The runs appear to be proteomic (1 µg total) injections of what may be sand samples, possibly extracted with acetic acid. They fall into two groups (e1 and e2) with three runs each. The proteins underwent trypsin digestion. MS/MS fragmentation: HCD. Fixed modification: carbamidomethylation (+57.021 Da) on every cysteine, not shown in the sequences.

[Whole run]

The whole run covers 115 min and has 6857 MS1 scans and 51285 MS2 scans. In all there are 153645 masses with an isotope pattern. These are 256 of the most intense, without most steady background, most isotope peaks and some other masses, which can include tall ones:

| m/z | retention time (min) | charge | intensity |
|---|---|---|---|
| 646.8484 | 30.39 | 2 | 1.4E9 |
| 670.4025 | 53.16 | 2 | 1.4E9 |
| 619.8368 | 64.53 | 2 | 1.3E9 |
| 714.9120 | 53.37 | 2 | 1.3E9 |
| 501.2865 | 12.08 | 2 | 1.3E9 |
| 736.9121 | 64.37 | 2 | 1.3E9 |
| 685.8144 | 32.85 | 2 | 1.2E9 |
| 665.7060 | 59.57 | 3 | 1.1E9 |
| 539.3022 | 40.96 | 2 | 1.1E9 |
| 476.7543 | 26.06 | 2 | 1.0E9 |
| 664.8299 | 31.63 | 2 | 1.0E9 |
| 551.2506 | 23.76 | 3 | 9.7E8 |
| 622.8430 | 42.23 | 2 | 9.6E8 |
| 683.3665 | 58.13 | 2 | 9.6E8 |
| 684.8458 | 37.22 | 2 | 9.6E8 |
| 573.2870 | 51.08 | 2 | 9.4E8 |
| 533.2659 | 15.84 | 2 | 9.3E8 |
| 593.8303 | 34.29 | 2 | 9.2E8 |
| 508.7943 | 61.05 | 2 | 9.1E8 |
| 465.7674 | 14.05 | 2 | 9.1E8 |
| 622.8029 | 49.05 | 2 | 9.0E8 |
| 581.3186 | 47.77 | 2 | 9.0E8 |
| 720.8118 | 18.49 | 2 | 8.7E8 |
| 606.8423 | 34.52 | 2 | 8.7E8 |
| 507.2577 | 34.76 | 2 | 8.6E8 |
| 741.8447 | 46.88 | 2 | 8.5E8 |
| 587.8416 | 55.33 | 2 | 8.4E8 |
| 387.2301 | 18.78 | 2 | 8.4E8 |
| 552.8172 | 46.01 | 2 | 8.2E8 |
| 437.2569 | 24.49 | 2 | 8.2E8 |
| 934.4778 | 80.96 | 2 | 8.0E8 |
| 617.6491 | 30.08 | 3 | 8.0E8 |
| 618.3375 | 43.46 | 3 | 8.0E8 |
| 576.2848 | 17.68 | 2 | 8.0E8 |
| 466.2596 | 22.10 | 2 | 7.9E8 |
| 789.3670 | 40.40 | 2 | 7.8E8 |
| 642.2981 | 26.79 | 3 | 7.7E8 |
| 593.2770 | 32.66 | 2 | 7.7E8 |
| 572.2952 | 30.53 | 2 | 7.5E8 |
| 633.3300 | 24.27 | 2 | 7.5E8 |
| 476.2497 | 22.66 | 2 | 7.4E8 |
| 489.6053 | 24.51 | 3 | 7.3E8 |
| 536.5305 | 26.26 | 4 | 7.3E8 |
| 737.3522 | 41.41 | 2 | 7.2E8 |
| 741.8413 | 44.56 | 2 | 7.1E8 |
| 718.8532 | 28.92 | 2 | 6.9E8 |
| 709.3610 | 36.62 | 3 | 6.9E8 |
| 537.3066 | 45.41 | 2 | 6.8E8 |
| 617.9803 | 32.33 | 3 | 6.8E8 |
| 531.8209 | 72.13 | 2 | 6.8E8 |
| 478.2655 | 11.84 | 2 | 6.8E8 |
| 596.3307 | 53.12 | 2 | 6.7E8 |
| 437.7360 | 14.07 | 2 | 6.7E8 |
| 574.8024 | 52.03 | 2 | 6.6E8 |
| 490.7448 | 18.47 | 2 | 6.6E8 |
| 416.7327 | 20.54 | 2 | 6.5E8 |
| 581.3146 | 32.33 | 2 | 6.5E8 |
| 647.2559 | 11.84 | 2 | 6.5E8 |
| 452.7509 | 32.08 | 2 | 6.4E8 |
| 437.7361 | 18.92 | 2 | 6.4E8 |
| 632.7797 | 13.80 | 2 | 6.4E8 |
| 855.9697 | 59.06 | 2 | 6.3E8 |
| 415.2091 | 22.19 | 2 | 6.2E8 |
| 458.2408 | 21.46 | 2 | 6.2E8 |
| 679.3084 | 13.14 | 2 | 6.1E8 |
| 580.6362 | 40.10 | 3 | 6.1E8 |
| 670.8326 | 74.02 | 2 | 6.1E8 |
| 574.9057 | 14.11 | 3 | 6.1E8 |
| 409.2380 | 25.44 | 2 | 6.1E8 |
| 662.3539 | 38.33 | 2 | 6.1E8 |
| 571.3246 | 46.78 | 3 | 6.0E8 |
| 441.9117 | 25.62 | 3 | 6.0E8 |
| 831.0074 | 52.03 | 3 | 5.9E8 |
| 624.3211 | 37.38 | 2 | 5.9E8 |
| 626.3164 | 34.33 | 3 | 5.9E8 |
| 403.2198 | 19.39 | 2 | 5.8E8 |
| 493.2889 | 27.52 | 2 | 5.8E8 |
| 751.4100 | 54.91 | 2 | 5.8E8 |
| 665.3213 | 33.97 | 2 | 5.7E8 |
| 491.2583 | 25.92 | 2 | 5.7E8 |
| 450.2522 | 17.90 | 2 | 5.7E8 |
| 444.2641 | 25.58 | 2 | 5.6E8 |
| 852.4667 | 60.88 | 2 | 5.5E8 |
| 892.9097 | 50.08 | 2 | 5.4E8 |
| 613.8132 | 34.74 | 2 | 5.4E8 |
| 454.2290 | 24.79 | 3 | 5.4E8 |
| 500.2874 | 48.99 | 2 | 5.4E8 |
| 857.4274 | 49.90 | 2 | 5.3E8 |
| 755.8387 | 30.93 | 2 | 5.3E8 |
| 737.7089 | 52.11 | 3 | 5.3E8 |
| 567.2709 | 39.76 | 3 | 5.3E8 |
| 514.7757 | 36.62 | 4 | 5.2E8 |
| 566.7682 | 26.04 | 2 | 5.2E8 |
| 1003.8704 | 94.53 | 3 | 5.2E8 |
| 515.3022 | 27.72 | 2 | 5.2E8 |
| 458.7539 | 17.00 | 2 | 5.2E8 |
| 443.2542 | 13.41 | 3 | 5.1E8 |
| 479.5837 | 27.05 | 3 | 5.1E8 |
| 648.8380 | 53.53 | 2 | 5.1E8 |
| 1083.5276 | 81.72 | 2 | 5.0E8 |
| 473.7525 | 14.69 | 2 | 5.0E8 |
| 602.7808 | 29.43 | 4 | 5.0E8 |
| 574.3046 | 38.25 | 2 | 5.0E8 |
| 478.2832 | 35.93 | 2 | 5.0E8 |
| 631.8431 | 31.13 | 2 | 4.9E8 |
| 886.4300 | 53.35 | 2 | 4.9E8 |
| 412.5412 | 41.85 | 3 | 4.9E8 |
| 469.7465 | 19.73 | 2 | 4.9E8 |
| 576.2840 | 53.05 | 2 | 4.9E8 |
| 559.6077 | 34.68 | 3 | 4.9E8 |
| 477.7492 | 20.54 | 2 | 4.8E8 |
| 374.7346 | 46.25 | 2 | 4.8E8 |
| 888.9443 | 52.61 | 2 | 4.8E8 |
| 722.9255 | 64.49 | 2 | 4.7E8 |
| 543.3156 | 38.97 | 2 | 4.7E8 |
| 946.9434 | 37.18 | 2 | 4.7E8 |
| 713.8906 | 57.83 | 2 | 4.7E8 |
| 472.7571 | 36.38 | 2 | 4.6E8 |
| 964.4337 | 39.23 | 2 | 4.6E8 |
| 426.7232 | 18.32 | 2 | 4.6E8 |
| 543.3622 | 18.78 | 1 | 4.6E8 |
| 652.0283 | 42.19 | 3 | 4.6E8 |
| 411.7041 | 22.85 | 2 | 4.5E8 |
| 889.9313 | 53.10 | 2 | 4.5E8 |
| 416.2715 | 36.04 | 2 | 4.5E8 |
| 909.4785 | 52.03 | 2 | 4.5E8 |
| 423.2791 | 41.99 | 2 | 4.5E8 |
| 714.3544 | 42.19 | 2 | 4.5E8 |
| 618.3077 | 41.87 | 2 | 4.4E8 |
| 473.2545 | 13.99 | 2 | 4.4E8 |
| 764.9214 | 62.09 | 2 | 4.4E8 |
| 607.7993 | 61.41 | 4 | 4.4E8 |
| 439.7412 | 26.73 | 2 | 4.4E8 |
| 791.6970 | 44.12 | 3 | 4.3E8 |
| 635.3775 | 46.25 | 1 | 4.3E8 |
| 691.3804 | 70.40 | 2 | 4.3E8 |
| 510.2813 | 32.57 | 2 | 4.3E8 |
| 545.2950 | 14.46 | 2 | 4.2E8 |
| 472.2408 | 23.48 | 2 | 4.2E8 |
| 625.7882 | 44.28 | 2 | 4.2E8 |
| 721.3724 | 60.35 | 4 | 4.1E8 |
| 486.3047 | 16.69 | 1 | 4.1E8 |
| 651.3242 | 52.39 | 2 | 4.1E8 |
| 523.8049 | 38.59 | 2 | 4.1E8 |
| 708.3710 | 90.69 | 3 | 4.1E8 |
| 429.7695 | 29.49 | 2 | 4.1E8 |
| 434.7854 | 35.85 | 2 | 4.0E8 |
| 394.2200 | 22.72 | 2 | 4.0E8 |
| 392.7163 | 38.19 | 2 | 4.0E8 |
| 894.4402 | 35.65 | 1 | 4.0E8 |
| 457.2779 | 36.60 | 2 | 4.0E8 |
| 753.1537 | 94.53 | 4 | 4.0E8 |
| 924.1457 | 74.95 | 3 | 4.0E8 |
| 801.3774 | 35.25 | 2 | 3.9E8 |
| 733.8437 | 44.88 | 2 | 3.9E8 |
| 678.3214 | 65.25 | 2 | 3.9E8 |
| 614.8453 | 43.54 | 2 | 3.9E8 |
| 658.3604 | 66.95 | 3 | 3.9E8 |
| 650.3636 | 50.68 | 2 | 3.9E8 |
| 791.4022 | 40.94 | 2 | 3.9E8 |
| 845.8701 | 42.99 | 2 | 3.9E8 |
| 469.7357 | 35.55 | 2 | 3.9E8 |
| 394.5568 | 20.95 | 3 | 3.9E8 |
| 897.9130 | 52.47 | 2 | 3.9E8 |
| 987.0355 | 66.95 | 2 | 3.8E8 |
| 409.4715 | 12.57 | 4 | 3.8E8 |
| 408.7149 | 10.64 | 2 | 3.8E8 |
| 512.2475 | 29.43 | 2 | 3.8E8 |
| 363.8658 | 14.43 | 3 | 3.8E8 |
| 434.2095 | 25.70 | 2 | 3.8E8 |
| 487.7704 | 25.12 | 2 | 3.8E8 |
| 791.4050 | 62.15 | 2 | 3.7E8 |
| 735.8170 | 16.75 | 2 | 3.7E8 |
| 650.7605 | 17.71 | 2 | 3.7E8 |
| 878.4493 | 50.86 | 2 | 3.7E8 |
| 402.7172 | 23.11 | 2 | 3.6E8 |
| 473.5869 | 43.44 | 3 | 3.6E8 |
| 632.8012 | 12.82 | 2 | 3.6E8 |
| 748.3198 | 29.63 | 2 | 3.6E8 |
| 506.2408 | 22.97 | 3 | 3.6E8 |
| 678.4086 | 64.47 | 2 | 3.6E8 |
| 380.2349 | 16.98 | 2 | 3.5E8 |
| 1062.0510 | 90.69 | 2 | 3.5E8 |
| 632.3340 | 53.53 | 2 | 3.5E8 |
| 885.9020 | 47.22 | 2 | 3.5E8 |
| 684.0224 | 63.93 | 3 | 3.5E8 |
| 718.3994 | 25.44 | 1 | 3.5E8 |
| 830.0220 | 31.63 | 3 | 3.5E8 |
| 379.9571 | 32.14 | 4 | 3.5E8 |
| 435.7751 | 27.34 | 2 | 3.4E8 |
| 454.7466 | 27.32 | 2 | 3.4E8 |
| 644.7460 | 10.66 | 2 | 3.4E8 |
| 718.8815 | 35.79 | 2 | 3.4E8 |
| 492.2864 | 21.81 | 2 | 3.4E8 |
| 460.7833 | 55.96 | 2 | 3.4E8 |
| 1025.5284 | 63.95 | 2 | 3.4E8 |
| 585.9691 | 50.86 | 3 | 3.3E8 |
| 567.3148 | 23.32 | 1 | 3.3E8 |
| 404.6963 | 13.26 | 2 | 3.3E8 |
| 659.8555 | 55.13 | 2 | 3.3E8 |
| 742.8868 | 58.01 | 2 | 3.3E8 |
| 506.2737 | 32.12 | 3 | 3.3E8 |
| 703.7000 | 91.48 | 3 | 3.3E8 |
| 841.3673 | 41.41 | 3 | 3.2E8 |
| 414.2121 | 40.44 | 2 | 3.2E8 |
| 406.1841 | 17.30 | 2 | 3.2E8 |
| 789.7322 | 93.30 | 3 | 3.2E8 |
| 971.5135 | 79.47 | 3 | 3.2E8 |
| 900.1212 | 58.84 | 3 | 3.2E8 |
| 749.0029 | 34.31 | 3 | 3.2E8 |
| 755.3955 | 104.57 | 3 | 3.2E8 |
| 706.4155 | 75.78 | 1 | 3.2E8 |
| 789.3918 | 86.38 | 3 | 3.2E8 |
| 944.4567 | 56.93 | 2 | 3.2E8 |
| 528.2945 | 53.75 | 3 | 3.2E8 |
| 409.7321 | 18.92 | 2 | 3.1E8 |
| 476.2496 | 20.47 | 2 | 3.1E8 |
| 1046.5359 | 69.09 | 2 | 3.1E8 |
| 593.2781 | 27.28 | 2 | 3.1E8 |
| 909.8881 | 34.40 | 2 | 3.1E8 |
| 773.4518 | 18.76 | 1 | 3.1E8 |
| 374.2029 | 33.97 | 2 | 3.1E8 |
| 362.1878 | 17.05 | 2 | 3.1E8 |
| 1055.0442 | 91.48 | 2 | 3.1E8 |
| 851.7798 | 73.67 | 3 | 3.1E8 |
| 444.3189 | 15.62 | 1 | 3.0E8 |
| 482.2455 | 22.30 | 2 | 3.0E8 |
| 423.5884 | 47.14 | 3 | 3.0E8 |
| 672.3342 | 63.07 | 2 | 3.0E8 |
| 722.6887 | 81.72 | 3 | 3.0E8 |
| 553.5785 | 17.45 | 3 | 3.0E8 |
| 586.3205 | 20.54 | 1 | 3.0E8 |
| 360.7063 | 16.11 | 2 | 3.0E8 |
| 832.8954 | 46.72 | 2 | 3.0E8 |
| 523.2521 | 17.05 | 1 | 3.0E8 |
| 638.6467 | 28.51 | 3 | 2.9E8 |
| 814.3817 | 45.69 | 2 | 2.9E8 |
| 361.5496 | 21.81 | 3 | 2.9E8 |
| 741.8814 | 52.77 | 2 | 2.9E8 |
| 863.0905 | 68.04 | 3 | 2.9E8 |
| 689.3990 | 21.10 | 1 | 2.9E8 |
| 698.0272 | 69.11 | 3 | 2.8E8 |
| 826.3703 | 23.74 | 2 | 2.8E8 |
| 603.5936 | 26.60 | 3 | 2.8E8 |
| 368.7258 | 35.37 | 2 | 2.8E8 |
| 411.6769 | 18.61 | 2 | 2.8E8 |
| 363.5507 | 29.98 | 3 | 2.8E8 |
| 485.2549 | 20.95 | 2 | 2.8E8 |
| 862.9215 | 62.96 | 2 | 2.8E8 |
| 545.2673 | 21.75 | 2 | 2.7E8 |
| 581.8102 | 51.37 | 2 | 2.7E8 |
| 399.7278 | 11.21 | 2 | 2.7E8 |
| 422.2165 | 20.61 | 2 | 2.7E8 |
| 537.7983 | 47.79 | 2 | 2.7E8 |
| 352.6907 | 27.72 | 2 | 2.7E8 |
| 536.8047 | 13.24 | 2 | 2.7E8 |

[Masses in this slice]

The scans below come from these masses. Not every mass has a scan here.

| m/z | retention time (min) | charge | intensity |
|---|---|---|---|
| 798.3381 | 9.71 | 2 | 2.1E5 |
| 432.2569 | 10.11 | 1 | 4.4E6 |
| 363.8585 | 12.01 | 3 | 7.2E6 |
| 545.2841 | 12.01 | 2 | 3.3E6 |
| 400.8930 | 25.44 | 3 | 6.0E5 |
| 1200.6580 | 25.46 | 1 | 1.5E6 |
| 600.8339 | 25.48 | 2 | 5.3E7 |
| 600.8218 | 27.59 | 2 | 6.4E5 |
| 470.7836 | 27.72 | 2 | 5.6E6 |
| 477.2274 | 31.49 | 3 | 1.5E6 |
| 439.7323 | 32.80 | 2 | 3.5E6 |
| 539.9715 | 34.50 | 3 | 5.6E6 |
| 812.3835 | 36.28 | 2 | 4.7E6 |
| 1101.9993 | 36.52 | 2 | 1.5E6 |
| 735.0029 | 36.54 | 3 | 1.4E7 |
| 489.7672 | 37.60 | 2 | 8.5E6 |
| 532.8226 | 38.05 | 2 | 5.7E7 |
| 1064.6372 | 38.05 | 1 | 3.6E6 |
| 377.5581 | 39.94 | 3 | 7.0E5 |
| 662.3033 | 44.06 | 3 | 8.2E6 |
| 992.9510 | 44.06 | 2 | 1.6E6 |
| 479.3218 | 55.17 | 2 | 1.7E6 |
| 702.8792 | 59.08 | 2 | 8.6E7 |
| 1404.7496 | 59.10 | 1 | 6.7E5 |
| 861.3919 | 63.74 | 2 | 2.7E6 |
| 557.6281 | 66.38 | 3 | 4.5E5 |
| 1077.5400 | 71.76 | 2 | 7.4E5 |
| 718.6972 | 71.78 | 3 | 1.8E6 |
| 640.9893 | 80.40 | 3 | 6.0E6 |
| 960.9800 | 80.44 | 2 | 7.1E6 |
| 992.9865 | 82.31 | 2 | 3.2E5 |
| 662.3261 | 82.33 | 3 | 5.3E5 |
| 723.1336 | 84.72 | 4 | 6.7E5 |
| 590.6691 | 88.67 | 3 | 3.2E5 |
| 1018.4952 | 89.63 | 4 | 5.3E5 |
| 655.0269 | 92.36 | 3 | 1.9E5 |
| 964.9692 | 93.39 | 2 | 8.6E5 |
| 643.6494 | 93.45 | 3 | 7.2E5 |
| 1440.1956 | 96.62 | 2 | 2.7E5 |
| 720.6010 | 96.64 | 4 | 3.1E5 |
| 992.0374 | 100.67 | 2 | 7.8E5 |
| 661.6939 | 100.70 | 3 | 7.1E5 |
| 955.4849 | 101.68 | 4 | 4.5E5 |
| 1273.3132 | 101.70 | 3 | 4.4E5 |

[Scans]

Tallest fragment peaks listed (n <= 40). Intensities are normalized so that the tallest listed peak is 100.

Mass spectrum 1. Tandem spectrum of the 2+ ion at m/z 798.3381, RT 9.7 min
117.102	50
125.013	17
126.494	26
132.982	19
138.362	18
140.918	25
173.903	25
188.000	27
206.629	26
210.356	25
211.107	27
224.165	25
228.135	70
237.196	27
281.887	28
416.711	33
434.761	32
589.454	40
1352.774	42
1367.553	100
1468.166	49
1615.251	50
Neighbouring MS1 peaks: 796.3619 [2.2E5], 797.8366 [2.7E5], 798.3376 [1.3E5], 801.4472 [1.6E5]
Hits:
1. VQSGSEMDQNEENK picked at isotope +1 [toss-up, 60%]
Marked peaks: 1367.55 = y12, 228.14 = b2, 211.11 = b2-NH3

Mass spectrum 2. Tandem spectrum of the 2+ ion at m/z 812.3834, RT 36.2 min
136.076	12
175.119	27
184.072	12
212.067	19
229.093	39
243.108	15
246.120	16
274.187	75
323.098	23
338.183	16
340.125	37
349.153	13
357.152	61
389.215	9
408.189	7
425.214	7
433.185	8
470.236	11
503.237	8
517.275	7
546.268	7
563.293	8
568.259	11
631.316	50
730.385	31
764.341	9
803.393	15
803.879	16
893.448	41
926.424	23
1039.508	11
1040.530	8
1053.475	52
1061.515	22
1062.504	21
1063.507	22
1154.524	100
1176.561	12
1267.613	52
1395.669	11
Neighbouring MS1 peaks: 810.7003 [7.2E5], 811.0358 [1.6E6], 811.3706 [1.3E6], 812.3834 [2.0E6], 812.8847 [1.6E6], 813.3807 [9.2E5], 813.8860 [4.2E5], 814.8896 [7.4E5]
Hits:
1. NNQLTCYVNQDVR [near certain, 99%]
Marked peaks: 175.12 = y1, 274.19 = y2, 389.22 = y3, 517.28 = y4, 631.32 = y5, 730.39 = y6, 893.45 = y7, 1053.48 = y8, 1154.52 = y9, 1267.61 = y10, 1395.67 = y11, 229.09 = b2, 357.15 = b3, 470.24 = b4, 212.07 = b2-NH3, 340.13 = b3-NH3, 243.11 = NQ internal, 136.08 = imm. Y

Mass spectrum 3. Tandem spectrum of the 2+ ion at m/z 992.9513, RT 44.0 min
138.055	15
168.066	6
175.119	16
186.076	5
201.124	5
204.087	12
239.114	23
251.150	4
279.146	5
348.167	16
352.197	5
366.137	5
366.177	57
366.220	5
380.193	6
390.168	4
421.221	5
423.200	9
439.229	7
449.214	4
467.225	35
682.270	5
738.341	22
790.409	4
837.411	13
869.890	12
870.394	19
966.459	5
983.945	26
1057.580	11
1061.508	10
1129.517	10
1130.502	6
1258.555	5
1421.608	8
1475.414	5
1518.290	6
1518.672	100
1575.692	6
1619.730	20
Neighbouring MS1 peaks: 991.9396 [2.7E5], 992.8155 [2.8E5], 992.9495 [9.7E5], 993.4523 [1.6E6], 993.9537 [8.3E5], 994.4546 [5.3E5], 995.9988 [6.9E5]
Hits:
1. DIHTPYEYEVPSTYDR [near certain, 99%]
Marked peaks: 175.12 = y1, 738.34 = y6, 837.41 = y7, 966.46 = y8, 1129.52 = y9, 1258.56 = y10, 1518.67 = y12, 1619.73 = y13, 366.18 = b3, 467.23 = b4, 869.89 = y14-H2O++, 348.17 = b3-H2O, 449.21 = b4-H2O, 201.12 = a2, 439.23 = a4, 983.95 = parent-H2O++, 239.11 = HT internal, 251.15 = IH internal, 352.20 = IHT internal, 390.17 = PYE internal, 682.27 = PYEYE internal, 870.39 = y14-H2O++ iso1

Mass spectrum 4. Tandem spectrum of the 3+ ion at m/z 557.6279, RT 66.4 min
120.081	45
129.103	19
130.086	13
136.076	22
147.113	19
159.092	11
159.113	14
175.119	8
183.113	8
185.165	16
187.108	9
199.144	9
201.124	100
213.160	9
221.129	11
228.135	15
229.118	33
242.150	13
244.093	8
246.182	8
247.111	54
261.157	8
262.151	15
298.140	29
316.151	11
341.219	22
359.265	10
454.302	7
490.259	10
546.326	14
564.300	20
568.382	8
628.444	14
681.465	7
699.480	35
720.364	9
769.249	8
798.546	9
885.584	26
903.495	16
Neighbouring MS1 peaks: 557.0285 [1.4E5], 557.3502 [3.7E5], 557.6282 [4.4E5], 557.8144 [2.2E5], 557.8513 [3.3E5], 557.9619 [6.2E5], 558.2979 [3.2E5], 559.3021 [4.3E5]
Hits:
1. LYDQVLEFVTTTNK [toss-up, 60%]
Marked peaks: 147.11 = y1, 261.16 = y2, 564.30 = y5, 129.10 = y1-H2O, 130.09 = y1-NH3, 120.08 = imm. F, 136.08 = imm. Y
Probable co-eluting peptide: DLSVAGLVIVK [z=2] - 229.12 = b2, 246.18 = y2, 316.15 = b3, 359.27 = y3, 699.48 = y7, 798.55 = y8

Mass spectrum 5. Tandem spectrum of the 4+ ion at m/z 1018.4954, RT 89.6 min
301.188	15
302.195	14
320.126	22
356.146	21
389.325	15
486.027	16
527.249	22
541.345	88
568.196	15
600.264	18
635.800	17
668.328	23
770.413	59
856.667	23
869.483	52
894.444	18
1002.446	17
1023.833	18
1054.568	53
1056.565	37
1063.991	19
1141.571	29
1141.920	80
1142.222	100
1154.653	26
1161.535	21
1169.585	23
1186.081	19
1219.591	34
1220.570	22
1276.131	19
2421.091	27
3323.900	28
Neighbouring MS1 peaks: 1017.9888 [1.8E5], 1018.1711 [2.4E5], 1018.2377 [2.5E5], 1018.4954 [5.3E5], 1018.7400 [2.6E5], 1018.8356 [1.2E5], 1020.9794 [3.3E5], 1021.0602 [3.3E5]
Hits: unidentified

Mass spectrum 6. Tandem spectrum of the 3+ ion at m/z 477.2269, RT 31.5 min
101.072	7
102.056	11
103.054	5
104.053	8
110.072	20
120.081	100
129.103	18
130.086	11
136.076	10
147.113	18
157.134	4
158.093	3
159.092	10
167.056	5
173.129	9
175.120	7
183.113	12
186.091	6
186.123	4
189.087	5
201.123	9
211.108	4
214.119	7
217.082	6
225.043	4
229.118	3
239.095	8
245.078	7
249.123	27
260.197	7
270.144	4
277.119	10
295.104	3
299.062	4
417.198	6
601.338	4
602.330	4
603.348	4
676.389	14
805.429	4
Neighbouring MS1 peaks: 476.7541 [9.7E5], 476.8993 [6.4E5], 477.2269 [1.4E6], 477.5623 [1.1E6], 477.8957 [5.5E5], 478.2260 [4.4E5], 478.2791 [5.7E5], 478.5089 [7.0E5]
Hits:
1. FEVQHHGDFWK [toss-up, 60%]
Marked peaks: 147.11 = y1, 277.12 = b2, 129.10 = y1-H2O, 130.09 = y1-NH3, 249.12 = a2, 201.12 = EV-CO internal, 211.11 = EV-H2O internal, 229.12 = EV internal, 101.07 = imm. Q, 102.06 = imm. E, 110.07 = imm. H, 120.08 = imm. F, 159.09 = imm. W

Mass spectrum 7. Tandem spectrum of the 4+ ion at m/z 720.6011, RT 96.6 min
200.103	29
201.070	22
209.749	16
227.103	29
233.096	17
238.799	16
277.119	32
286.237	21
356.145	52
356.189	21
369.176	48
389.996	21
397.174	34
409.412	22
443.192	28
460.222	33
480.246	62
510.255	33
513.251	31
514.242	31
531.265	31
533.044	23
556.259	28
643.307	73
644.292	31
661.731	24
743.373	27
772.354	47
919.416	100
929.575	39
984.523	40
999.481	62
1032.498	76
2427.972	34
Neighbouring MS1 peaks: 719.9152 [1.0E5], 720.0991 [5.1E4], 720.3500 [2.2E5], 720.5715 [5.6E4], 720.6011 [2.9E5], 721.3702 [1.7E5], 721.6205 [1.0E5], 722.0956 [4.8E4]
Hits:
1. QTMVAMSQTPEESLLAQLFEYGFEK picked at isotope +2 [very likely, 90%]
Marked peaks: 480.25 = y4, 643.31 = y5, 772.35 = y6, 919.42 = y7, 1032.50 = y8, 460.22 = b4, 531.27 = b5, 443.19 = b4-NH3, 513.25 = b5-H2O, 514.24 = b5-NH3, 644.29 = b6-H2O, 200.10 = AQ internal, 227.10 = PE internal, 233.10 = TM internal, 277.12 = FE internal, 356.15 = PEE internal, 556.26 = PEESL internal

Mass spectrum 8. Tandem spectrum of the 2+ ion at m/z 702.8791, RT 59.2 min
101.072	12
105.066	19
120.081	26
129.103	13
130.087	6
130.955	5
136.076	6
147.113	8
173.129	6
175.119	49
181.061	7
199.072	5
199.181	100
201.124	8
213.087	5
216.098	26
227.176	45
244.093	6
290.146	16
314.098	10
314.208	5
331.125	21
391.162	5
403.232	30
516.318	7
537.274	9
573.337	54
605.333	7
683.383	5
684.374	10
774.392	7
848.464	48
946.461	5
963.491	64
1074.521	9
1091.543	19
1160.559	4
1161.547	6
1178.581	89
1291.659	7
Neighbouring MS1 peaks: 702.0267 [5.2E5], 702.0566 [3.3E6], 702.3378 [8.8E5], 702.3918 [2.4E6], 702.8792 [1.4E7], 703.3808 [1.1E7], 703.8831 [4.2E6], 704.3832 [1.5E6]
Hits:
1. LLSQDFQGILDR [near certain, 99%]
Marked peaks: 175.12 = y1, 290.15 = y2, 403.23 = y3, 516.32 = y4, 573.34 = y5, 848.46 = y7, 963.49 = y8, 1091.54 = y9, 1178.58 = y10, 1291.66 = y11, 227.18 = b2, 314.21 = b3, 683.38 = y6-H2O, 684.37 = y6-NH3, 946.46 = y8-NH3, 1074.52 = y9-NH3, 537.27 = y9-H2O++, 1161.55 = y10-NH3, 199.18 = a2, 173.13 = LS-CO internal, 201.12 = LS internal, 216.10 = SQ internal, 244.09 = QD internal, 331.13 = SQD internal, 391.16 = QDF internal, 101.07 = imm. Q, 120.08 = imm. F

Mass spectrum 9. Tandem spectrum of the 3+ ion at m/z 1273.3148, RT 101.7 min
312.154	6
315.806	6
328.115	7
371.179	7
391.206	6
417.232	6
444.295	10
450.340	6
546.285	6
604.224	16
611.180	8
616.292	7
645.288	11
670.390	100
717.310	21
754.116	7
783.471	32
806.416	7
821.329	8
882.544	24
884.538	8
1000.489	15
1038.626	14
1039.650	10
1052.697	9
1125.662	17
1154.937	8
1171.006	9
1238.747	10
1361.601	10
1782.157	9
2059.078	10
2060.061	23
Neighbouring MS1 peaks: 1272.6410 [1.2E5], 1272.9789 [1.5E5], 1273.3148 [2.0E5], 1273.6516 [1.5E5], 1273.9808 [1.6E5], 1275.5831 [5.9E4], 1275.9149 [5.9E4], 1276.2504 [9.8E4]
Hits:
1. AVIPDDFELPVDAFDIPICYDGDLSGVVIPEGLVR picked at isotope +2 [very likely, 90%]
Marked peaks: 444.30 = y4, 670.39 = y6, 783.47 = y7, 882.54 = y8, 1038.63 = y10, 1125.66 = y11, 1238.75 = y12, 2059.08 = y19, 1000.49 = b9, 312.15 = PVD internal, 328.12 = PDD internal, 604.22 = PDDFE internal, 645.29 = PVDAFD internal, 717.31 = PDDFEL internal

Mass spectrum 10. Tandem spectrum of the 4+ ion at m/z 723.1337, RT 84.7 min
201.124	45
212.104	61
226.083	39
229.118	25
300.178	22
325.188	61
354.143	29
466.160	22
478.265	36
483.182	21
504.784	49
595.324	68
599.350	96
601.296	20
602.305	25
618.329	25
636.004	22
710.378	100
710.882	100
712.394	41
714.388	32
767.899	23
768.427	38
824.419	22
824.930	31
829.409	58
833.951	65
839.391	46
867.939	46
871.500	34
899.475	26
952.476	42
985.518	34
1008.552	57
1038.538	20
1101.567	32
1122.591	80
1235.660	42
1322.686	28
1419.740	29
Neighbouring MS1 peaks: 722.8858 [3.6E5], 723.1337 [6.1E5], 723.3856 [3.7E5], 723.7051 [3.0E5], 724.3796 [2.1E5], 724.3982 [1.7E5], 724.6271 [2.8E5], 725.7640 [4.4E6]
Hits:
1. VLPNLFELDLSNNPSLGLLEDYREK picked at isotope +1 [very likely, 85%]
Marked peaks: 595.32 = y4, 839.39 = y6, 952.48 = y7, 1122.59 = y9, 1235.66 = y10, 618.33 = y10++, 1322.69 = y11, 1419.74 = y12, 710.38 = y12++, 824.42 = y14++, 867.94 = y15++, 1038.54 = y18++, 325.19 = LPN internal, 601.30 = PNLFE internal, 714.39 = PNLFEL internal, 602.31 = PNLFE internal iso1, 710.88 = y12++ iso1

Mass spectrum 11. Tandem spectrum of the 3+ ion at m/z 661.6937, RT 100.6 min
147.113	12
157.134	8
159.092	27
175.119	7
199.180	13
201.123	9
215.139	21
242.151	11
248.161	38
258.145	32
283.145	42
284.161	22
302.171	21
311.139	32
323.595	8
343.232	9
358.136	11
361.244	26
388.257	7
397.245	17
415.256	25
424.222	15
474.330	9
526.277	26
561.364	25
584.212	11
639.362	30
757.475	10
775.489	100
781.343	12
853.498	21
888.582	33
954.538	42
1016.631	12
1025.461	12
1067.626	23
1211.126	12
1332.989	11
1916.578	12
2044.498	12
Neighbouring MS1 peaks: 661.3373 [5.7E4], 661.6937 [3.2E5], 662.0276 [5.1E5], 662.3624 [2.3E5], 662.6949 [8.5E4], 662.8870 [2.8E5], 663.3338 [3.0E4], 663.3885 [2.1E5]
Hits:
1. FYLQGGDWGAIITSLLTK [near certain, 99%]
Marked peaks: 147.11 = y1, 248.16 = y2, 361.24 = y3, 474.33 = y4, 561.36 = y5, 775.49 = y7, 388.26 = y7++, 888.58 = y8, 1016.63 = y10, 311.14 = b2, 424.22 = b3, 781.34 = b7, 343.23 = y3-H2O, 757.48 = y7-H2O, 283.15 = a2, 201.12 = SL internal, 215.14 = IT internal, 242.15 = LQ internal, 284.16 = ITS-H2O internal, 302.17 = ITS internal, 358.14 = QGGD internal, 415.26 = IITS internal, 159.09 = imm. W

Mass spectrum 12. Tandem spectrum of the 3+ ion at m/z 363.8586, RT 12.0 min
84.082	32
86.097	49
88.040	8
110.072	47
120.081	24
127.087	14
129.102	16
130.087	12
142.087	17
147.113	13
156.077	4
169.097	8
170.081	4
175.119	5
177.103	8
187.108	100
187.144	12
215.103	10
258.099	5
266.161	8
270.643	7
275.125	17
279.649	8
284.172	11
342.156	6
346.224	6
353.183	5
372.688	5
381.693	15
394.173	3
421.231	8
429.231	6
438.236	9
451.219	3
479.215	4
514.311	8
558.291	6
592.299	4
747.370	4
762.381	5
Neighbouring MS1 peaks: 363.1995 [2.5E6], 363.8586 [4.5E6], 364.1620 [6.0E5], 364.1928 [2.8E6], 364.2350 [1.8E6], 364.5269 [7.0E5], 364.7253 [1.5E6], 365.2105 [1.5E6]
Hits:
1. DVLGFHHHK [near certain, 99%]
Marked peaks: 147.11 = y1, 284.17 = y2, 421.23 = y3, 558.29 = y4, 279.65 = y4++, 353.18 = y5++, 762.38 = y6, 381.69 = y6++, 438.24 = y7++, 215.10 = b2, 129.10 = y1-H2O, 130.09 = y1-NH3, 266.16 = y2-H2O, 88.04 = a1, 187.11 = a2, 275.13 = HH internal, 342.16 = GFH internal, 479.22 = GFHH internal, 84.08 = imm. K-NH3, 86.10 = imm. L/I, 110.07 = imm. H, 120.08 = imm. F

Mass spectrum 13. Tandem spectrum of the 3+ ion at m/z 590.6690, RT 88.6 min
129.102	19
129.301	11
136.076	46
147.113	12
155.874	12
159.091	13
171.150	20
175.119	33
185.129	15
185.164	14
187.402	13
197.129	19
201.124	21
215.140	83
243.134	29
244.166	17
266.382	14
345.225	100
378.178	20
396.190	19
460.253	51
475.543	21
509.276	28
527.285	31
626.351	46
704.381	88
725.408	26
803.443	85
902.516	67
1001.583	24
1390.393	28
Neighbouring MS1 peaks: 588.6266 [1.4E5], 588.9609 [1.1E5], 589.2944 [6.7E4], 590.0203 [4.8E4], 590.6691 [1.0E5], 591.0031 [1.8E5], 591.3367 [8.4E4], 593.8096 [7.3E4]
Hits:
1. ELPAGSTIVVVLMDGIR [near certain, 99%]
Marked peaks: 175.12 = y1, 345.23 = y3, 460.25 = y4, 704.38 = y6, 803.44 = y7, 902.52 = y8, 1001.58 = y9, 243.13 = b2, 215.14 = a2, 527.29 = PAGSTI internal

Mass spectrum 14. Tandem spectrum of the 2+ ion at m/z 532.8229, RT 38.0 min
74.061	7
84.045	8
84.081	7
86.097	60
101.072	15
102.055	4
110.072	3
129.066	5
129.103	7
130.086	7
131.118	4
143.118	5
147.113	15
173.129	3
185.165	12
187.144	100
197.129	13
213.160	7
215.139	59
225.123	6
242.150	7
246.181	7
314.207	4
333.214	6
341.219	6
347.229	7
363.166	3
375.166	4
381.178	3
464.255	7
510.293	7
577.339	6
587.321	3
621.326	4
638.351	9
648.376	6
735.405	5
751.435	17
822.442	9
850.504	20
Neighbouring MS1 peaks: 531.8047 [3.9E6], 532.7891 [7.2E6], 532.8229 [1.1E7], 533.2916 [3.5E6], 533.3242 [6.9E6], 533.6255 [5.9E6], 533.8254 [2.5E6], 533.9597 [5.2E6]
Hits:
1. TLVIQYTVK [near certain, 99%]
Marked peaks: 147.11 = y1, 246.18 = y2, 347.23 = y3, 510.29 = y4, 638.35 = y5, 751.44 = y6, 850.50 = y7, 215.14 = b2, 314.21 = b3, 129.10 = y1-H2O, 130.09 = y1-NH3, 621.33 = y5-NH3, 197.13 = b2-H2O, 74.06 = a1, 187.14 = a2, 185.17 = LV-CO internal, 213.16 = LV internal, 242.15 = IQ internal, 341.22 = VIQ internal, 84.05 = imm. Q-NH3, 84.08 = imm. K-NH3, 86.10 = imm. L/I, 101.07 = imm. Q
Probable co-eluting peptide: ELSSALMSVK [z=2] - 333.21 = y3, 464.26 = y4, 577.34 = y5, 648.38 = y6, 735.41 = y7, 822.44 = y8

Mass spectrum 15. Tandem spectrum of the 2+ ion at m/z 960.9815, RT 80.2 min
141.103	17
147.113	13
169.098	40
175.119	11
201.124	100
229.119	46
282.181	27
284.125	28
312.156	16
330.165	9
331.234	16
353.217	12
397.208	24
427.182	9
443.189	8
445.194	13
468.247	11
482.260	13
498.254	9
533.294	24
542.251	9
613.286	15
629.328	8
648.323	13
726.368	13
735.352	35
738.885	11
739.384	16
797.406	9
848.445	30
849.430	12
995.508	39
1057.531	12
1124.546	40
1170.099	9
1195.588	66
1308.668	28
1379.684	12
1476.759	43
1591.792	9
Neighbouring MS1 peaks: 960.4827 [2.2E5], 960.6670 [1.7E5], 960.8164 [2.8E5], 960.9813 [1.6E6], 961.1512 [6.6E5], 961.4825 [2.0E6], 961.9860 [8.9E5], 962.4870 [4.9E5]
Hits:
1. DLTDPALAEFLSDSDALK [near certain, 99%]
Marked peaks: 147.11 = y1, 331.23 = y3, 533.29 = y5, 648.32 = y6, 735.35 = y7, 848.45 = y8, 995.51 = y9, 498.25 = y9++, 1124.55 = y10, 1195.59 = y11, 1308.67 = y12, 1476.76 = y14, 738.89 = y14++, 1591.79 = y15, 229.12 = b2, 330.17 = b3, 445.19 = b4, 542.25 = b5, 613.29 = b6, 726.37 = b7, 797.41 = b8, 312.16 = b3-H2O, 427.18 = b4-H2O, 201.12 = a2, 141.10 = PA-CO internal, 169.10 = PA internal, 282.18 = PAL internal, 284.13 = DPA internal, 353.22 = PALA internal, 397.21 = DPAL internal, 482.26 = PALAE internal, 629.33 = PALAEF internal, 739.38 = y14++ iso1

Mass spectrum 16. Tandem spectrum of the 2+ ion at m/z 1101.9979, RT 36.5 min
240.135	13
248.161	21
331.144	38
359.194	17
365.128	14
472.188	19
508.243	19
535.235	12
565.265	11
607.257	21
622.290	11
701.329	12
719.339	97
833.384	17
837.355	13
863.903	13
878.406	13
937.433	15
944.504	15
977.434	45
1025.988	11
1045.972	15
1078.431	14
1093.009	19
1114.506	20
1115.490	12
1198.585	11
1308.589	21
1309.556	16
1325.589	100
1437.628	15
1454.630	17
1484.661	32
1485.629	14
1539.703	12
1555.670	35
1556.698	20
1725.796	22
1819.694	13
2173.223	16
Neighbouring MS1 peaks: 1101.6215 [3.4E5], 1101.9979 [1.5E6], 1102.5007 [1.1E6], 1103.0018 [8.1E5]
Hits:
1. IGCFGLTEPNHGSNPGGMETK [near certain, 99%]
Marked peaks: 248.16 = y2, 508.24 = y4, 565.27 = y5, 622.29 = y6, 719.34 = y7, 833.38 = y8, 977.43 = y10, 1114.51 = y11, 1325.59 = y13, 1454.63 = y14, 1555.67 = y15, 1725.80 = y17, 331.14 = b3, 535.24 = b5, 878.41 = b8, 1484.66 = b14, 359.19 = y3-H2O, 701.33 = y7-H2O, 1093.01 = parent-H2O++, 365.13 = GCF internal, 472.19 = PGGME internal, 607.26 = PNHGSN internal

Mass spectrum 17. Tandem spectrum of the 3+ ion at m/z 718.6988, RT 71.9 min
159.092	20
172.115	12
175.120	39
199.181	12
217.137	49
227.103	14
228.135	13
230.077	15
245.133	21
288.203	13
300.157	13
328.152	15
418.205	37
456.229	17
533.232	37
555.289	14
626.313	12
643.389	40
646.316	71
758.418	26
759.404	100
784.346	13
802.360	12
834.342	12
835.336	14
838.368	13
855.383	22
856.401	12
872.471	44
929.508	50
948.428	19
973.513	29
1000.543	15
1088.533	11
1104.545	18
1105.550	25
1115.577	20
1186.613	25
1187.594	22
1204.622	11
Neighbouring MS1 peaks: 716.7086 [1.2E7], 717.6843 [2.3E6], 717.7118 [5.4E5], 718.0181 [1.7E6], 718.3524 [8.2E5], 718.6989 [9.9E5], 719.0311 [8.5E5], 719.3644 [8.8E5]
Hits:
1. NDPETLNAIADAGIILDNER [near certain, 99%]
Marked peaks: 175.12 = y1, 418.21 = y3, 533.23 = y4, 646.32 = y5, 759.40 = y6, 929.51 = y8, 1000.54 = y9, 1115.58 = y10, 1186.61 = y11, 230.08 = b2, 784.35 = b7, 855.38 = b8, 838.37 = b8-NH3, 227.10 = PE internal, 228.14 = LN internal, 300.16 = IAD internal, 328.15 = PET internal, 626.31 = PETLNA internal

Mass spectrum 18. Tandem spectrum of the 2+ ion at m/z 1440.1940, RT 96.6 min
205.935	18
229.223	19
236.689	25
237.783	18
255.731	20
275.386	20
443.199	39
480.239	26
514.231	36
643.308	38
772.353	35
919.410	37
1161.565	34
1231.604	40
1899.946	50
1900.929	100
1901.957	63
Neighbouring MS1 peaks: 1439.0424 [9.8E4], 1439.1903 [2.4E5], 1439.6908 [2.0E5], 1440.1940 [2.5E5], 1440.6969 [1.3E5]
Hits:
1. QTMVAMSQTPEESLLAQLFEYGFEK picked at isotope +2 [very likely, 90%]
Marked peaks: 480.24 = y4, 643.31 = y5, 772.35 = y6, 919.41 = y7, 1231.60 = y10, 1899.95 = y16, 443.20 = b4-NH3, 514.23 = b5-NH3

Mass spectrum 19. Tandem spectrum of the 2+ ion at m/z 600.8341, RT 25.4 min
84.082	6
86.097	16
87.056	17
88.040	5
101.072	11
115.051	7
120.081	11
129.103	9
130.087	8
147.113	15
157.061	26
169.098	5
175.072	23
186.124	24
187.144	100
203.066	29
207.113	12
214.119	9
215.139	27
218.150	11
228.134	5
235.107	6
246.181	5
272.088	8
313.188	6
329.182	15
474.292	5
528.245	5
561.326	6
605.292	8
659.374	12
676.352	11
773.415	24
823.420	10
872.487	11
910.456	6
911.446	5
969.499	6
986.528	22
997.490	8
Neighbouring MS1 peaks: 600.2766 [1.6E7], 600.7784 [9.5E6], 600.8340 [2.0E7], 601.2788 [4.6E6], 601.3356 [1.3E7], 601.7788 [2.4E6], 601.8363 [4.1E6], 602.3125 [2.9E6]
Hits:
1. TLNVNGQEVVK [near certain, 99%]
Marked peaks: 147.11 = y1, 246.18 = y2, 474.29 = y4, 659.37 = y6, 773.42 = y7, 872.49 = y8, 986.53 = y9, 215.14 = b2, 329.18 = b3, 129.10 = y1-H2O, 130.09 = y1-NH3, 969.50 = y9-NH3, 187.14 = a2, 186.12 = NV-CO internal, 214.12 = NV internal, 228.13 = LN internal, 84.08 = imm. K-NH3, 86.10 = imm. L/I, 87.06 = imm. N, 101.07 = imm. Q

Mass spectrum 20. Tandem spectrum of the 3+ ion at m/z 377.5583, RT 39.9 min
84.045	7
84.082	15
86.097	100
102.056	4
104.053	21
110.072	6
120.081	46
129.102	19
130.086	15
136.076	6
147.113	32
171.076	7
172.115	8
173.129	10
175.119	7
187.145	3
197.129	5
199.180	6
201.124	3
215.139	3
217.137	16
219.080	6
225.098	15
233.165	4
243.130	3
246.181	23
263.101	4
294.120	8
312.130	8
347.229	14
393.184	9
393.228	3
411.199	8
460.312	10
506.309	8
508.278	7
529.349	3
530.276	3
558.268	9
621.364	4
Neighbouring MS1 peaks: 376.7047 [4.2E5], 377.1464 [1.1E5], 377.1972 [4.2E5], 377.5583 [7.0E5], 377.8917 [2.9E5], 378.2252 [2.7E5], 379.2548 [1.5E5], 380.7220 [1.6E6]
Hits:
1. SHSVFLITVK [near certain, 99%]
Marked peaks: 147.11 = y1, 246.18 = y2, 347.23 = y3, 460.31 = y4, 225.10 = b2, 312.13 = b3, 411.20 = b4, 558.27 = b5, 129.10 = y1-H2O, 130.09 = y1-NH3, 294.12 = b3-H2O, 393.18 = b4-H2O, 530.28 = a5, 173.13 = TV-CO internal, 187.15 = IT-CO internal, 197.13 = IT-H2O internal, 201.12 = TV internal, 215.14 = IT internal, 84.08 = imm. K-NH3, 86.10 = imm. L/I, 110.07 = imm. H, 120.08 = imm. F

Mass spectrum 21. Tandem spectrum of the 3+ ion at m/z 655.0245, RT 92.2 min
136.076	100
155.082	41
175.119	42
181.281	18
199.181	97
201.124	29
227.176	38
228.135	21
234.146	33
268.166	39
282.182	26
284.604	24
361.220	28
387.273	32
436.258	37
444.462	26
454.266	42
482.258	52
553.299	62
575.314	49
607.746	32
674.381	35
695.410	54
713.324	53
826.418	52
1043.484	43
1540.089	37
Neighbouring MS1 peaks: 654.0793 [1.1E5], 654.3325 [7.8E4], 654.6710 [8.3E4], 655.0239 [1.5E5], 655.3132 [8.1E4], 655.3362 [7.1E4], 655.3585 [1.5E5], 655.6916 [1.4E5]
Hits:
1. LLPGLSVIQSELCAFTSK [very likely, 90%]
Marked peaks: 234.15 = y2, 482.26 = y4, 553.30 = y5, 713.32 = y6, 826.42 = y7, 227.18 = b2, 199.18 = a2, 268.17 = LPG internal, 454.27 = PGLSV internal

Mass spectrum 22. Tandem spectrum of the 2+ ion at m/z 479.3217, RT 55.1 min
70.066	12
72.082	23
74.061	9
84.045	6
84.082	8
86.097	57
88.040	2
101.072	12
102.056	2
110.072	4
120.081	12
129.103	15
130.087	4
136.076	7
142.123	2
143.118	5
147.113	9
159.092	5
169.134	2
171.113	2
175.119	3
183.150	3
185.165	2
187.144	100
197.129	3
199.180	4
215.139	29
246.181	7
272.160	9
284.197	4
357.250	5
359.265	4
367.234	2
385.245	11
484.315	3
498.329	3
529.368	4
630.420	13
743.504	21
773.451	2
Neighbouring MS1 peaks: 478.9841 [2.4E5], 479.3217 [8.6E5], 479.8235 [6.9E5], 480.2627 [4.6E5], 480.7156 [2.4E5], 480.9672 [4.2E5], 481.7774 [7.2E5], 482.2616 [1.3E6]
Hits:
1. TLLTGLLVK [near certain, 99%]
Marked peaks: 147.11 = y1, 246.18 = y2, 359.27 = y3, 529.37 = y5, 630.42 = y6, 743.50 = y7, 215.14 = b2, 129.10 = y1-H2O, 130.09 = y1-NH3, 197.13 = b2-H2O, 74.06 = a1, 187.14 = a2, 143.12 = GL-CO internal, 171.11 = GL internal, 272.16 = LTG internal, 284.20 = GLL internal, 385.25 = LLTG internal, 72.08 = imm. V, 84.08 = imm. K-NH3, 86.10 = imm. L/I

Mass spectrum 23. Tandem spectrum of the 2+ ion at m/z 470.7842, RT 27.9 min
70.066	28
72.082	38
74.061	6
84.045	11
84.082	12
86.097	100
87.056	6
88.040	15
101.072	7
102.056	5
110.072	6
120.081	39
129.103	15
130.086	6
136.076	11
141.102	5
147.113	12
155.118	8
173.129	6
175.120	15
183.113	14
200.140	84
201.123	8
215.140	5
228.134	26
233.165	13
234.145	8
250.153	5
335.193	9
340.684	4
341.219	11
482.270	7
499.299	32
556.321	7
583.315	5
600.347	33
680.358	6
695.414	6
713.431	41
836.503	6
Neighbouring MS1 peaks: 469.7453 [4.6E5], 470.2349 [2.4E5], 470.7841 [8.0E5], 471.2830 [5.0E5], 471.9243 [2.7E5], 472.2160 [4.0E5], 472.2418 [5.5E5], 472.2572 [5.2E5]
Hits:
1. NLLTPVQR [near certain, 98%]
Marked peaks: 175.12 = y1, 499.30 = y4, 250.15 = y4++, 600.35 = y5, 713.43 = y6, 228.13 = b2, 341.22 = b3, 482.27 = y4-NH3, 583.32 = y5-NH3, 695.41 = y6-H2O, 87.06 = a1, 200.14 = a2, 215.14 = LT internal, 70.07 = imm. P, 72.08 = imm. V, 74.06 = imm. T, 84.05 = imm. Q-NH3, 86.10 = imm. L/I, 101.07 = imm. Q

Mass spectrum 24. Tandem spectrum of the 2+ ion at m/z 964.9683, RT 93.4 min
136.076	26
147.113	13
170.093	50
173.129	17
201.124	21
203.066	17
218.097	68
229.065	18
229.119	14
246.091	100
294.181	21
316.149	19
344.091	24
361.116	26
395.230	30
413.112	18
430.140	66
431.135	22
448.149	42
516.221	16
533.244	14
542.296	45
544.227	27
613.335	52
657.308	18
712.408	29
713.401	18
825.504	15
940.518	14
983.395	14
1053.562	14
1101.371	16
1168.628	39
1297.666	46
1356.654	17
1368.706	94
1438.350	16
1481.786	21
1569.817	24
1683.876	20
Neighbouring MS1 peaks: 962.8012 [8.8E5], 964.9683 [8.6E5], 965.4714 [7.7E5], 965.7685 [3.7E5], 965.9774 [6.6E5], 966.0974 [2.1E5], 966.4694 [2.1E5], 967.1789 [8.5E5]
Hits:
1. NMDSIAEDLDIVAFTFK [near certain, 99%]
Marked peaks: 147.11 = y1, 294.18 = y2, 395.23 = y3, 542.30 = y4, 613.34 = y5, 712.41 = y6, 940.52 = y8, 1168.63 = y10, 1297.67 = y11, 1368.71 = y12, 1481.79 = y13, 246.09 = b2, 361.12 = b3, 448.15 = b4, 229.07 = b2-NH3, 344.09 = b3-NH3, 430.14 = b4-H2O, 218.10 = a2, 173.13 = SI-CO internal, 201.12 = SI internal, 203.07 = DS internal, 229.12 = DL internal, 316.15 = DSI internal

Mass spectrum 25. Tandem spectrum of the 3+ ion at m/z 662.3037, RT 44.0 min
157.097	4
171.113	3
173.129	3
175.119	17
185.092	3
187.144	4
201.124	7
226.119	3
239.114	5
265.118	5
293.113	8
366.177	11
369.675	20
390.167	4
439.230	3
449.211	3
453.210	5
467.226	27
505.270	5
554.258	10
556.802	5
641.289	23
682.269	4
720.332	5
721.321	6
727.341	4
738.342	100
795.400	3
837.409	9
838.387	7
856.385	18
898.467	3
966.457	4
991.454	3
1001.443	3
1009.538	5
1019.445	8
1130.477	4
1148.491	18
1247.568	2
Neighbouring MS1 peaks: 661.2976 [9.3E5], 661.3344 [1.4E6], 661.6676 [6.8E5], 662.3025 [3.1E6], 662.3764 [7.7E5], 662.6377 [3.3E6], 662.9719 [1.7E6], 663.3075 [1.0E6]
Same neutral mass as scan 3, in a different charge state and at about the same time. Recurring here: scan 3's b3, b4, y1, y6, y7 and y8.
Hits:
1. DIHTPYEYEVPSTYDR [near certain, 99%]
Marked peaks: 175.12 = y1, 453.21 = y3, 554.26 = y4, 641.29 = y5, 738.34 = y6, 369.68 = y6++, 837.41 = y7, 966.46 = y8, 366.18 = b3, 467.23 = b4, 727.34 = b6, 856.39 = b7, 1019.45 = b8, 1148.49 = b9, 1247.57 = b10, 720.33 = y6-H2O, 721.32 = y6-NH3, 449.21 = b4-H2O, 1001.44 = b8-H2O, 1130.48 = b9-H2O, 201.12 = a2, 439.23 = a4, 991.45 = a8, 157.10 = PS-CO internal, 185.09 = PS internal, 239.11 = HT internal, 265.12 = TY internal, 293.11 = YE internal, 390.17 = PYE internal, 682.27 = PYEYE internal

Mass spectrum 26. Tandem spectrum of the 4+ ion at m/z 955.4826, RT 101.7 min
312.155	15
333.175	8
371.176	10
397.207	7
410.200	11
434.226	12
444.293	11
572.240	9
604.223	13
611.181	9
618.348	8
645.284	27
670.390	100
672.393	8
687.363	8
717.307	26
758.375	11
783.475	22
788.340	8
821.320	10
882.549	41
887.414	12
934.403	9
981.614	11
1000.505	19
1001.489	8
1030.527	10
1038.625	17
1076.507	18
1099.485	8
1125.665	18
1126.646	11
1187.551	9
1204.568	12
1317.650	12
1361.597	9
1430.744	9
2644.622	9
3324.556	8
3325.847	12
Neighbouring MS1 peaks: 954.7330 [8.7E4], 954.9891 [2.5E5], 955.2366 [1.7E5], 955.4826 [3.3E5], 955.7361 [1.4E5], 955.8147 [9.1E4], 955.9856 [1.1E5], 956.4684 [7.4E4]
Hits:
1. AVIPDDFELPVDAFDIPICYDGDLSGVVIPEGLVR picked at isotope +3 [very likely, 90%]
Marked peaks: 444.29 = y4, 670.39 = y6, 783.48 = y7, 882.55 = y8, 981.61 = y9, 1038.63 = y10, 1125.67 = y11, 758.38 = b7, 887.41 = b8, 1000.51 = b9, 312.16 = PVD internal, 371.18 = PIC internal, 397.21 = IPEG internal, 604.22 = PDDFE internal, 717.31 = PDDFEL internal

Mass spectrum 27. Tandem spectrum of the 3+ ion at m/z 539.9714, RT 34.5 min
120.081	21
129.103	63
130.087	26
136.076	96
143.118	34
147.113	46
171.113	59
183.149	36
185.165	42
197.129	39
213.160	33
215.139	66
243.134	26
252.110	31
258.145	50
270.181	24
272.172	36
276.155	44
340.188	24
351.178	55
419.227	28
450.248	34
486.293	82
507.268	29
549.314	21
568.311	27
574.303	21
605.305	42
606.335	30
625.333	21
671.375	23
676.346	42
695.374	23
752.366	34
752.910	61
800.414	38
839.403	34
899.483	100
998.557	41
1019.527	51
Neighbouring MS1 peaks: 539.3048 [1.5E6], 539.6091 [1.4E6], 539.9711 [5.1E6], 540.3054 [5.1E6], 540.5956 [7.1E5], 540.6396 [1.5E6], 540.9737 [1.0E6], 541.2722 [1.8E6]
Hits:
1. LGVVNHVVEANPIEK [near certain, 99%]
Marked peaks: 147.11 = y1, 276.16 = y2, 486.29 = y4, 671.38 = y6, 800.41 = y7, 899.48 = y8, 450.25 = y8++, 998.56 = y9, 568.31 = y10++, 625.33 = y11++, 752.91 = y14++, 171.11 = b2, 270.18 = b3, 129.10 = y1-H2O, 130.09 = y1-NH3, 258.15 = y2-H2O, 606.34 = b12-H2O++, 143.12 = a2, 215.14 = IE-CO internal, 243.13 = IE internal, 252.11 = NH internal, 340.19 = PIE internal, 351.18 = VNH internal

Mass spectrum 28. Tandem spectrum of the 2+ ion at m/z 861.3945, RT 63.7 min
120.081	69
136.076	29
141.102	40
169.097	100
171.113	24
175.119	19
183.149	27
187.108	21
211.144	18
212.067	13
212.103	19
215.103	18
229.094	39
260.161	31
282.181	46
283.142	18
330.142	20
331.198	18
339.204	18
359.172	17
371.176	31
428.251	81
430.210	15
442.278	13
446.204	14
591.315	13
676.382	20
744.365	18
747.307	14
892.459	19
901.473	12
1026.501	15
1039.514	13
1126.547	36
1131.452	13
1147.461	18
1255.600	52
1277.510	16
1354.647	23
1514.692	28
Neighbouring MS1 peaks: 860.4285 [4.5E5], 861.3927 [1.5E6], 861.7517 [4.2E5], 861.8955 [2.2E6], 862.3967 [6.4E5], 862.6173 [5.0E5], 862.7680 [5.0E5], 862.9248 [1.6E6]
Hits:
1. NNTPFNASDDAFPALGA [very likely, 90%]
Marked peaks: 260.16 = y3, 331.20 = y4, 428.25 = y5, 229.09 = b2, 330.14 = b3, 1147.46 = b11, 212.07 = b2-NH3, 1277.51 = b12-NH3, 282.18 = PAL internal, 339.20 = PALG internal, 359.17 = PFN internal, 430.21 = PFNA internal, 120.08 = imm. F

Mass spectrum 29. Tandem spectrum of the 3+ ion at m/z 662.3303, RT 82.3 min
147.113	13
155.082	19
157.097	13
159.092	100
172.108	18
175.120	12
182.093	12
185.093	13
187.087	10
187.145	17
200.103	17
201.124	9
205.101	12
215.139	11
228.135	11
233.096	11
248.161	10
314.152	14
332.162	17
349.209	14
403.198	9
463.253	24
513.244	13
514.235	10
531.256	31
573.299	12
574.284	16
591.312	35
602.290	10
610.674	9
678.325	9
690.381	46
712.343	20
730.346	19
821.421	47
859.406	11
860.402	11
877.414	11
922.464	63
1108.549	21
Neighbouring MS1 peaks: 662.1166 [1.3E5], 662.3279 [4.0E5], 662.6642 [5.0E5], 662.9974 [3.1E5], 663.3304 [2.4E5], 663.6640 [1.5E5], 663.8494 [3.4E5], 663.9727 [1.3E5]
Hits:
1. QAPSFAQFWTMVQNTTK [very likely, 90%]
Marked peaks: 147.11 = y1, 248.16 = y2, 349.21 = y3, 463.25 = y4, 591.31 = y5, 690.38 = y6, 821.42 = y7, 922.46 = y8, 1108.55 = y9, 200.10 = b2, 531.26 = b5, 602.29 = b6, 730.35 = b7, 877.41 = b8, 573.30 = y5-H2O, 574.28 = y5-NH3, 182.09 = b2-H2O, 513.24 = b5-H2O, 514.24 = b5-NH3, 712.34 = b7-H2O, 859.41 = b8-H2O, 860.40 = b8-NH3, 172.11 = a2, 157.10 = PS-CO internal, 185.09 = PS internal, 205.10 = TM-CO internal, 228.14 = VQ internal, 233.10 = TM internal, 314.15 = PSF-H2O internal, 332.16 = PSF internal, 403.20 = APSF internal, 678.33 = PSFAQF internal, 159.09 = imm. W

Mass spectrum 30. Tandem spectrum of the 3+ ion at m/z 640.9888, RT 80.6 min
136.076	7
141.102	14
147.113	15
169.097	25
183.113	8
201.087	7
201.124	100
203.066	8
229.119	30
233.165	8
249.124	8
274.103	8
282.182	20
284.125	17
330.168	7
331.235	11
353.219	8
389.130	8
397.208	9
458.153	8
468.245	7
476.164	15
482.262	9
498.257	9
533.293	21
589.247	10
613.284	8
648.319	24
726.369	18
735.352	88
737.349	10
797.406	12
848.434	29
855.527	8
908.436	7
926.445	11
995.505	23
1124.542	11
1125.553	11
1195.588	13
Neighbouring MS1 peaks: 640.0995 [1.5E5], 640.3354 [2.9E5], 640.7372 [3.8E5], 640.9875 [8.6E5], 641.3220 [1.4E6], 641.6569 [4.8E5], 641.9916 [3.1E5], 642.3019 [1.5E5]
The same neutral mass as scan 15, in a different charge state and at about the same time. Recurring here: that scan's y5, y6, y7, y8, y9, y9++, y10 and y11.
Hits:
1. DLTDPALAEFLSDSDALK [near certain, 99%]
Marked peaks: 147.11 = y1, 331.24 = y3, 533.29 = y5, 648.32 = y6, 735.35 = y7, 848.43 = y8, 995.51 = y9, 498.26 = y9++, 1124.54 = y10, 1195.59 = y11, 229.12 = b2, 330.17 = b3, 613.28 = b6, 726.37 = b7, 797.41 = b8, 926.45 = b9, 908.44 = b9-H2O, 201.12 = a2, 141.10 = PA-CO internal, 169.10 = PA internal, 201.09 = AE internal, 203.07 = SD internal, 274.10 = SDA internal, 282.18 = PAL internal, 284.13 = DPA internal, 353.22 = PALA internal, 389.13 = DSDA internal, 397.21 = DPAL internal, 482.26 = PALAE internal, 1125.55 = y10 iso1

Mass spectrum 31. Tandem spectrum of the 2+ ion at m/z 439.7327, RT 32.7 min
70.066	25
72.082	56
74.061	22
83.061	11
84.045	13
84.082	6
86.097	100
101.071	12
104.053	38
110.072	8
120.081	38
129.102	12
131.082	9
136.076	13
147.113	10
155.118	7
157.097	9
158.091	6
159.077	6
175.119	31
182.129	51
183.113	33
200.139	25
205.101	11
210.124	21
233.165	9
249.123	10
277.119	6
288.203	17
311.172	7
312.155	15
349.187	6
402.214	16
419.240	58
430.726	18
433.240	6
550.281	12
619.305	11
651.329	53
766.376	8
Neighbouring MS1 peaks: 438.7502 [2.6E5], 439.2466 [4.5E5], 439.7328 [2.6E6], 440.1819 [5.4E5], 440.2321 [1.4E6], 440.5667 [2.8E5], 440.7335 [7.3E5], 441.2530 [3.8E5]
Hits:
1. QVTMPFR [near certain, 99%]
Marked peaks: 175.12 = y1, 419.24 = y3, 550.28 = y4, 651.33 = y5, 158.09 = y1-NH3, 402.21 = y3-NH3, 210.12 = b2-H2O, 311.17 = b3-H2O, 312.16 = b3-NH3, 101.07 = a1, 200.14 = a2, 430.73 = parent-H2O++, 70.07 = imm. P, 72.08 = imm. V, 74.06 = imm. T, 84.05 = imm. Q-NH3, 104.05 = imm. M, 120.08 = imm. F

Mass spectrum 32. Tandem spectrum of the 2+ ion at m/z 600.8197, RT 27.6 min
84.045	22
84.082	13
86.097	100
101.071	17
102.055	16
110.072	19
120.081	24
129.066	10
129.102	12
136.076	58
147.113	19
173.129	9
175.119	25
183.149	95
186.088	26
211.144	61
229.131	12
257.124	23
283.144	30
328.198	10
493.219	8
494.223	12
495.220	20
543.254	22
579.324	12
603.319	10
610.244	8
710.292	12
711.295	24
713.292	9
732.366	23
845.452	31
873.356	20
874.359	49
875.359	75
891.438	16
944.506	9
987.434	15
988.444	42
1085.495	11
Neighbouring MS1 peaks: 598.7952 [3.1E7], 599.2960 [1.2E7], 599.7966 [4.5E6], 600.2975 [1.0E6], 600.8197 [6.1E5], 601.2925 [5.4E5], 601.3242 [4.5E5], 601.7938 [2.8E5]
Hits:
1. AGGAVIENLSNR [near certain, 99%]
Marked peaks: 175.12 = y1, 603.32 = y5, 732.37 = y6, 845.45 = y7, 944.51 = y8, 129.07 = b2, 186.09 = b3, 257.12 = b4, 101.07 = a2, 229.13 = a4, 84.05 = imm. E-H2O, 86.10 = imm. L/I, 102.06 = imm. E

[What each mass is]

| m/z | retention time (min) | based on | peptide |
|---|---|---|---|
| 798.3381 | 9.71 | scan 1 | VQSGSEMDQNEENK picked at isotope +1 (uncertain) |
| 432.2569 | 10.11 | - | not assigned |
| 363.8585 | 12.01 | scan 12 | DVLGFHHHK |
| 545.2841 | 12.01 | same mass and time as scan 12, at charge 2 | DVLGFHHHK |
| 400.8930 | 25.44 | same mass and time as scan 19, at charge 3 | TLNVNGQEVVK |
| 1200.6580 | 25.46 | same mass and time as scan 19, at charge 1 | TLNVNGQEVVK |
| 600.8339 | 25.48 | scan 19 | TLNVNGQEVVK |
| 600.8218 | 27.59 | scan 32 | AGGAVIENLSNR |
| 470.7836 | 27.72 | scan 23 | NLLTPVQR |
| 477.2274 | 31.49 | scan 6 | FEVQHHGDFWK (uncertain) |
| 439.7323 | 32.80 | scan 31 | QVTMPFR |
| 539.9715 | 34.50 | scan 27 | LGVVNHVVEANPIEK |
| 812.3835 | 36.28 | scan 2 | NNQLTCYVNQDVR |
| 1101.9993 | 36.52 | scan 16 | IGCFGLTEPNHGSNPGGMETK |
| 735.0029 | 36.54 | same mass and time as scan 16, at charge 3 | IGCFGLTEPNHGSNPGGMETK |
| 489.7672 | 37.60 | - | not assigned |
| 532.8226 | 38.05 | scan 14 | TLVIQYTVK |
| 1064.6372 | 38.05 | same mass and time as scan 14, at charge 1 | TLVIQYTVK |
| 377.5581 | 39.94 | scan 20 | SHSVFLITVK |
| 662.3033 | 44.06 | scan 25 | DIHTPYEYEVPSTYDR |
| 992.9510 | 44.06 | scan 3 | DIHTPYEYEVPSTYDR |
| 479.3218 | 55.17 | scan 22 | TLLTGLLVK |
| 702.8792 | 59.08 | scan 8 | LLSQDFQGILDR |
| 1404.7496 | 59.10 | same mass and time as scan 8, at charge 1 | LLSQDFQGILDR |
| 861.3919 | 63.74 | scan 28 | NNTPFNASDDAFPALGA |
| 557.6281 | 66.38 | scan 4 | LYDQVLEFVTTTNK (uncertain) |
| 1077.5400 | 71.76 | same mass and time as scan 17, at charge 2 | NDPETLNAIADAGIILDNER |
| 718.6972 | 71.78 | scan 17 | NDPETLNAIADAGIILDNER |
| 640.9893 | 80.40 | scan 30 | DLTDPALAEFLSDSDALK |
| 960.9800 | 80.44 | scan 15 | DLTDPALAEFLSDSDALK |
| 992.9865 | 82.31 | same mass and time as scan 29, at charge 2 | QAPSFAQFWTMVQNTTK |
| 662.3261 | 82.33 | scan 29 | QAPSFAQFWTMVQNTTK |
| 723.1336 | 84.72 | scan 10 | VLPNLFELDLSNNPSLGLLEDYREK picked at isotope +1 |
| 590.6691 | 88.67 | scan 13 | ELPAGSTIVVVLMDGIR |
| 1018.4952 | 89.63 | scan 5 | not assigned |
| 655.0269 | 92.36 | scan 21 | LLPGLSVIQSELCAFTSK |
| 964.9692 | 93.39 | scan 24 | NMDSIAEDLDIVAFTFK |
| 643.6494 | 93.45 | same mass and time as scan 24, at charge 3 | NMDSIAEDLDIVAFTFK |
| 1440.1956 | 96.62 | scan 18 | QTMVAMSQTPEESLLAQLFEYGFEK picked at isotope +2 |
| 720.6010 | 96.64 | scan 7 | QTMVAMSQTPEESLLAQLFEYGFEK picked at isotope +2 |
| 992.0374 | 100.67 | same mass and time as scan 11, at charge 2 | FYLQGGDWGAIITSLLTK |
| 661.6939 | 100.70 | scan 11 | FYLQGGDWGAIITSLLTK |
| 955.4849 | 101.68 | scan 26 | AVIPDDFELPVDAFDIPICYDGDLSGVVIPEGLVR picked at isotope +3 |
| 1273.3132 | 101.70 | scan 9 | AVIPDDFELPVDAFDIPICYDGDLSGVVIPEGLVR picked at isotope +2 |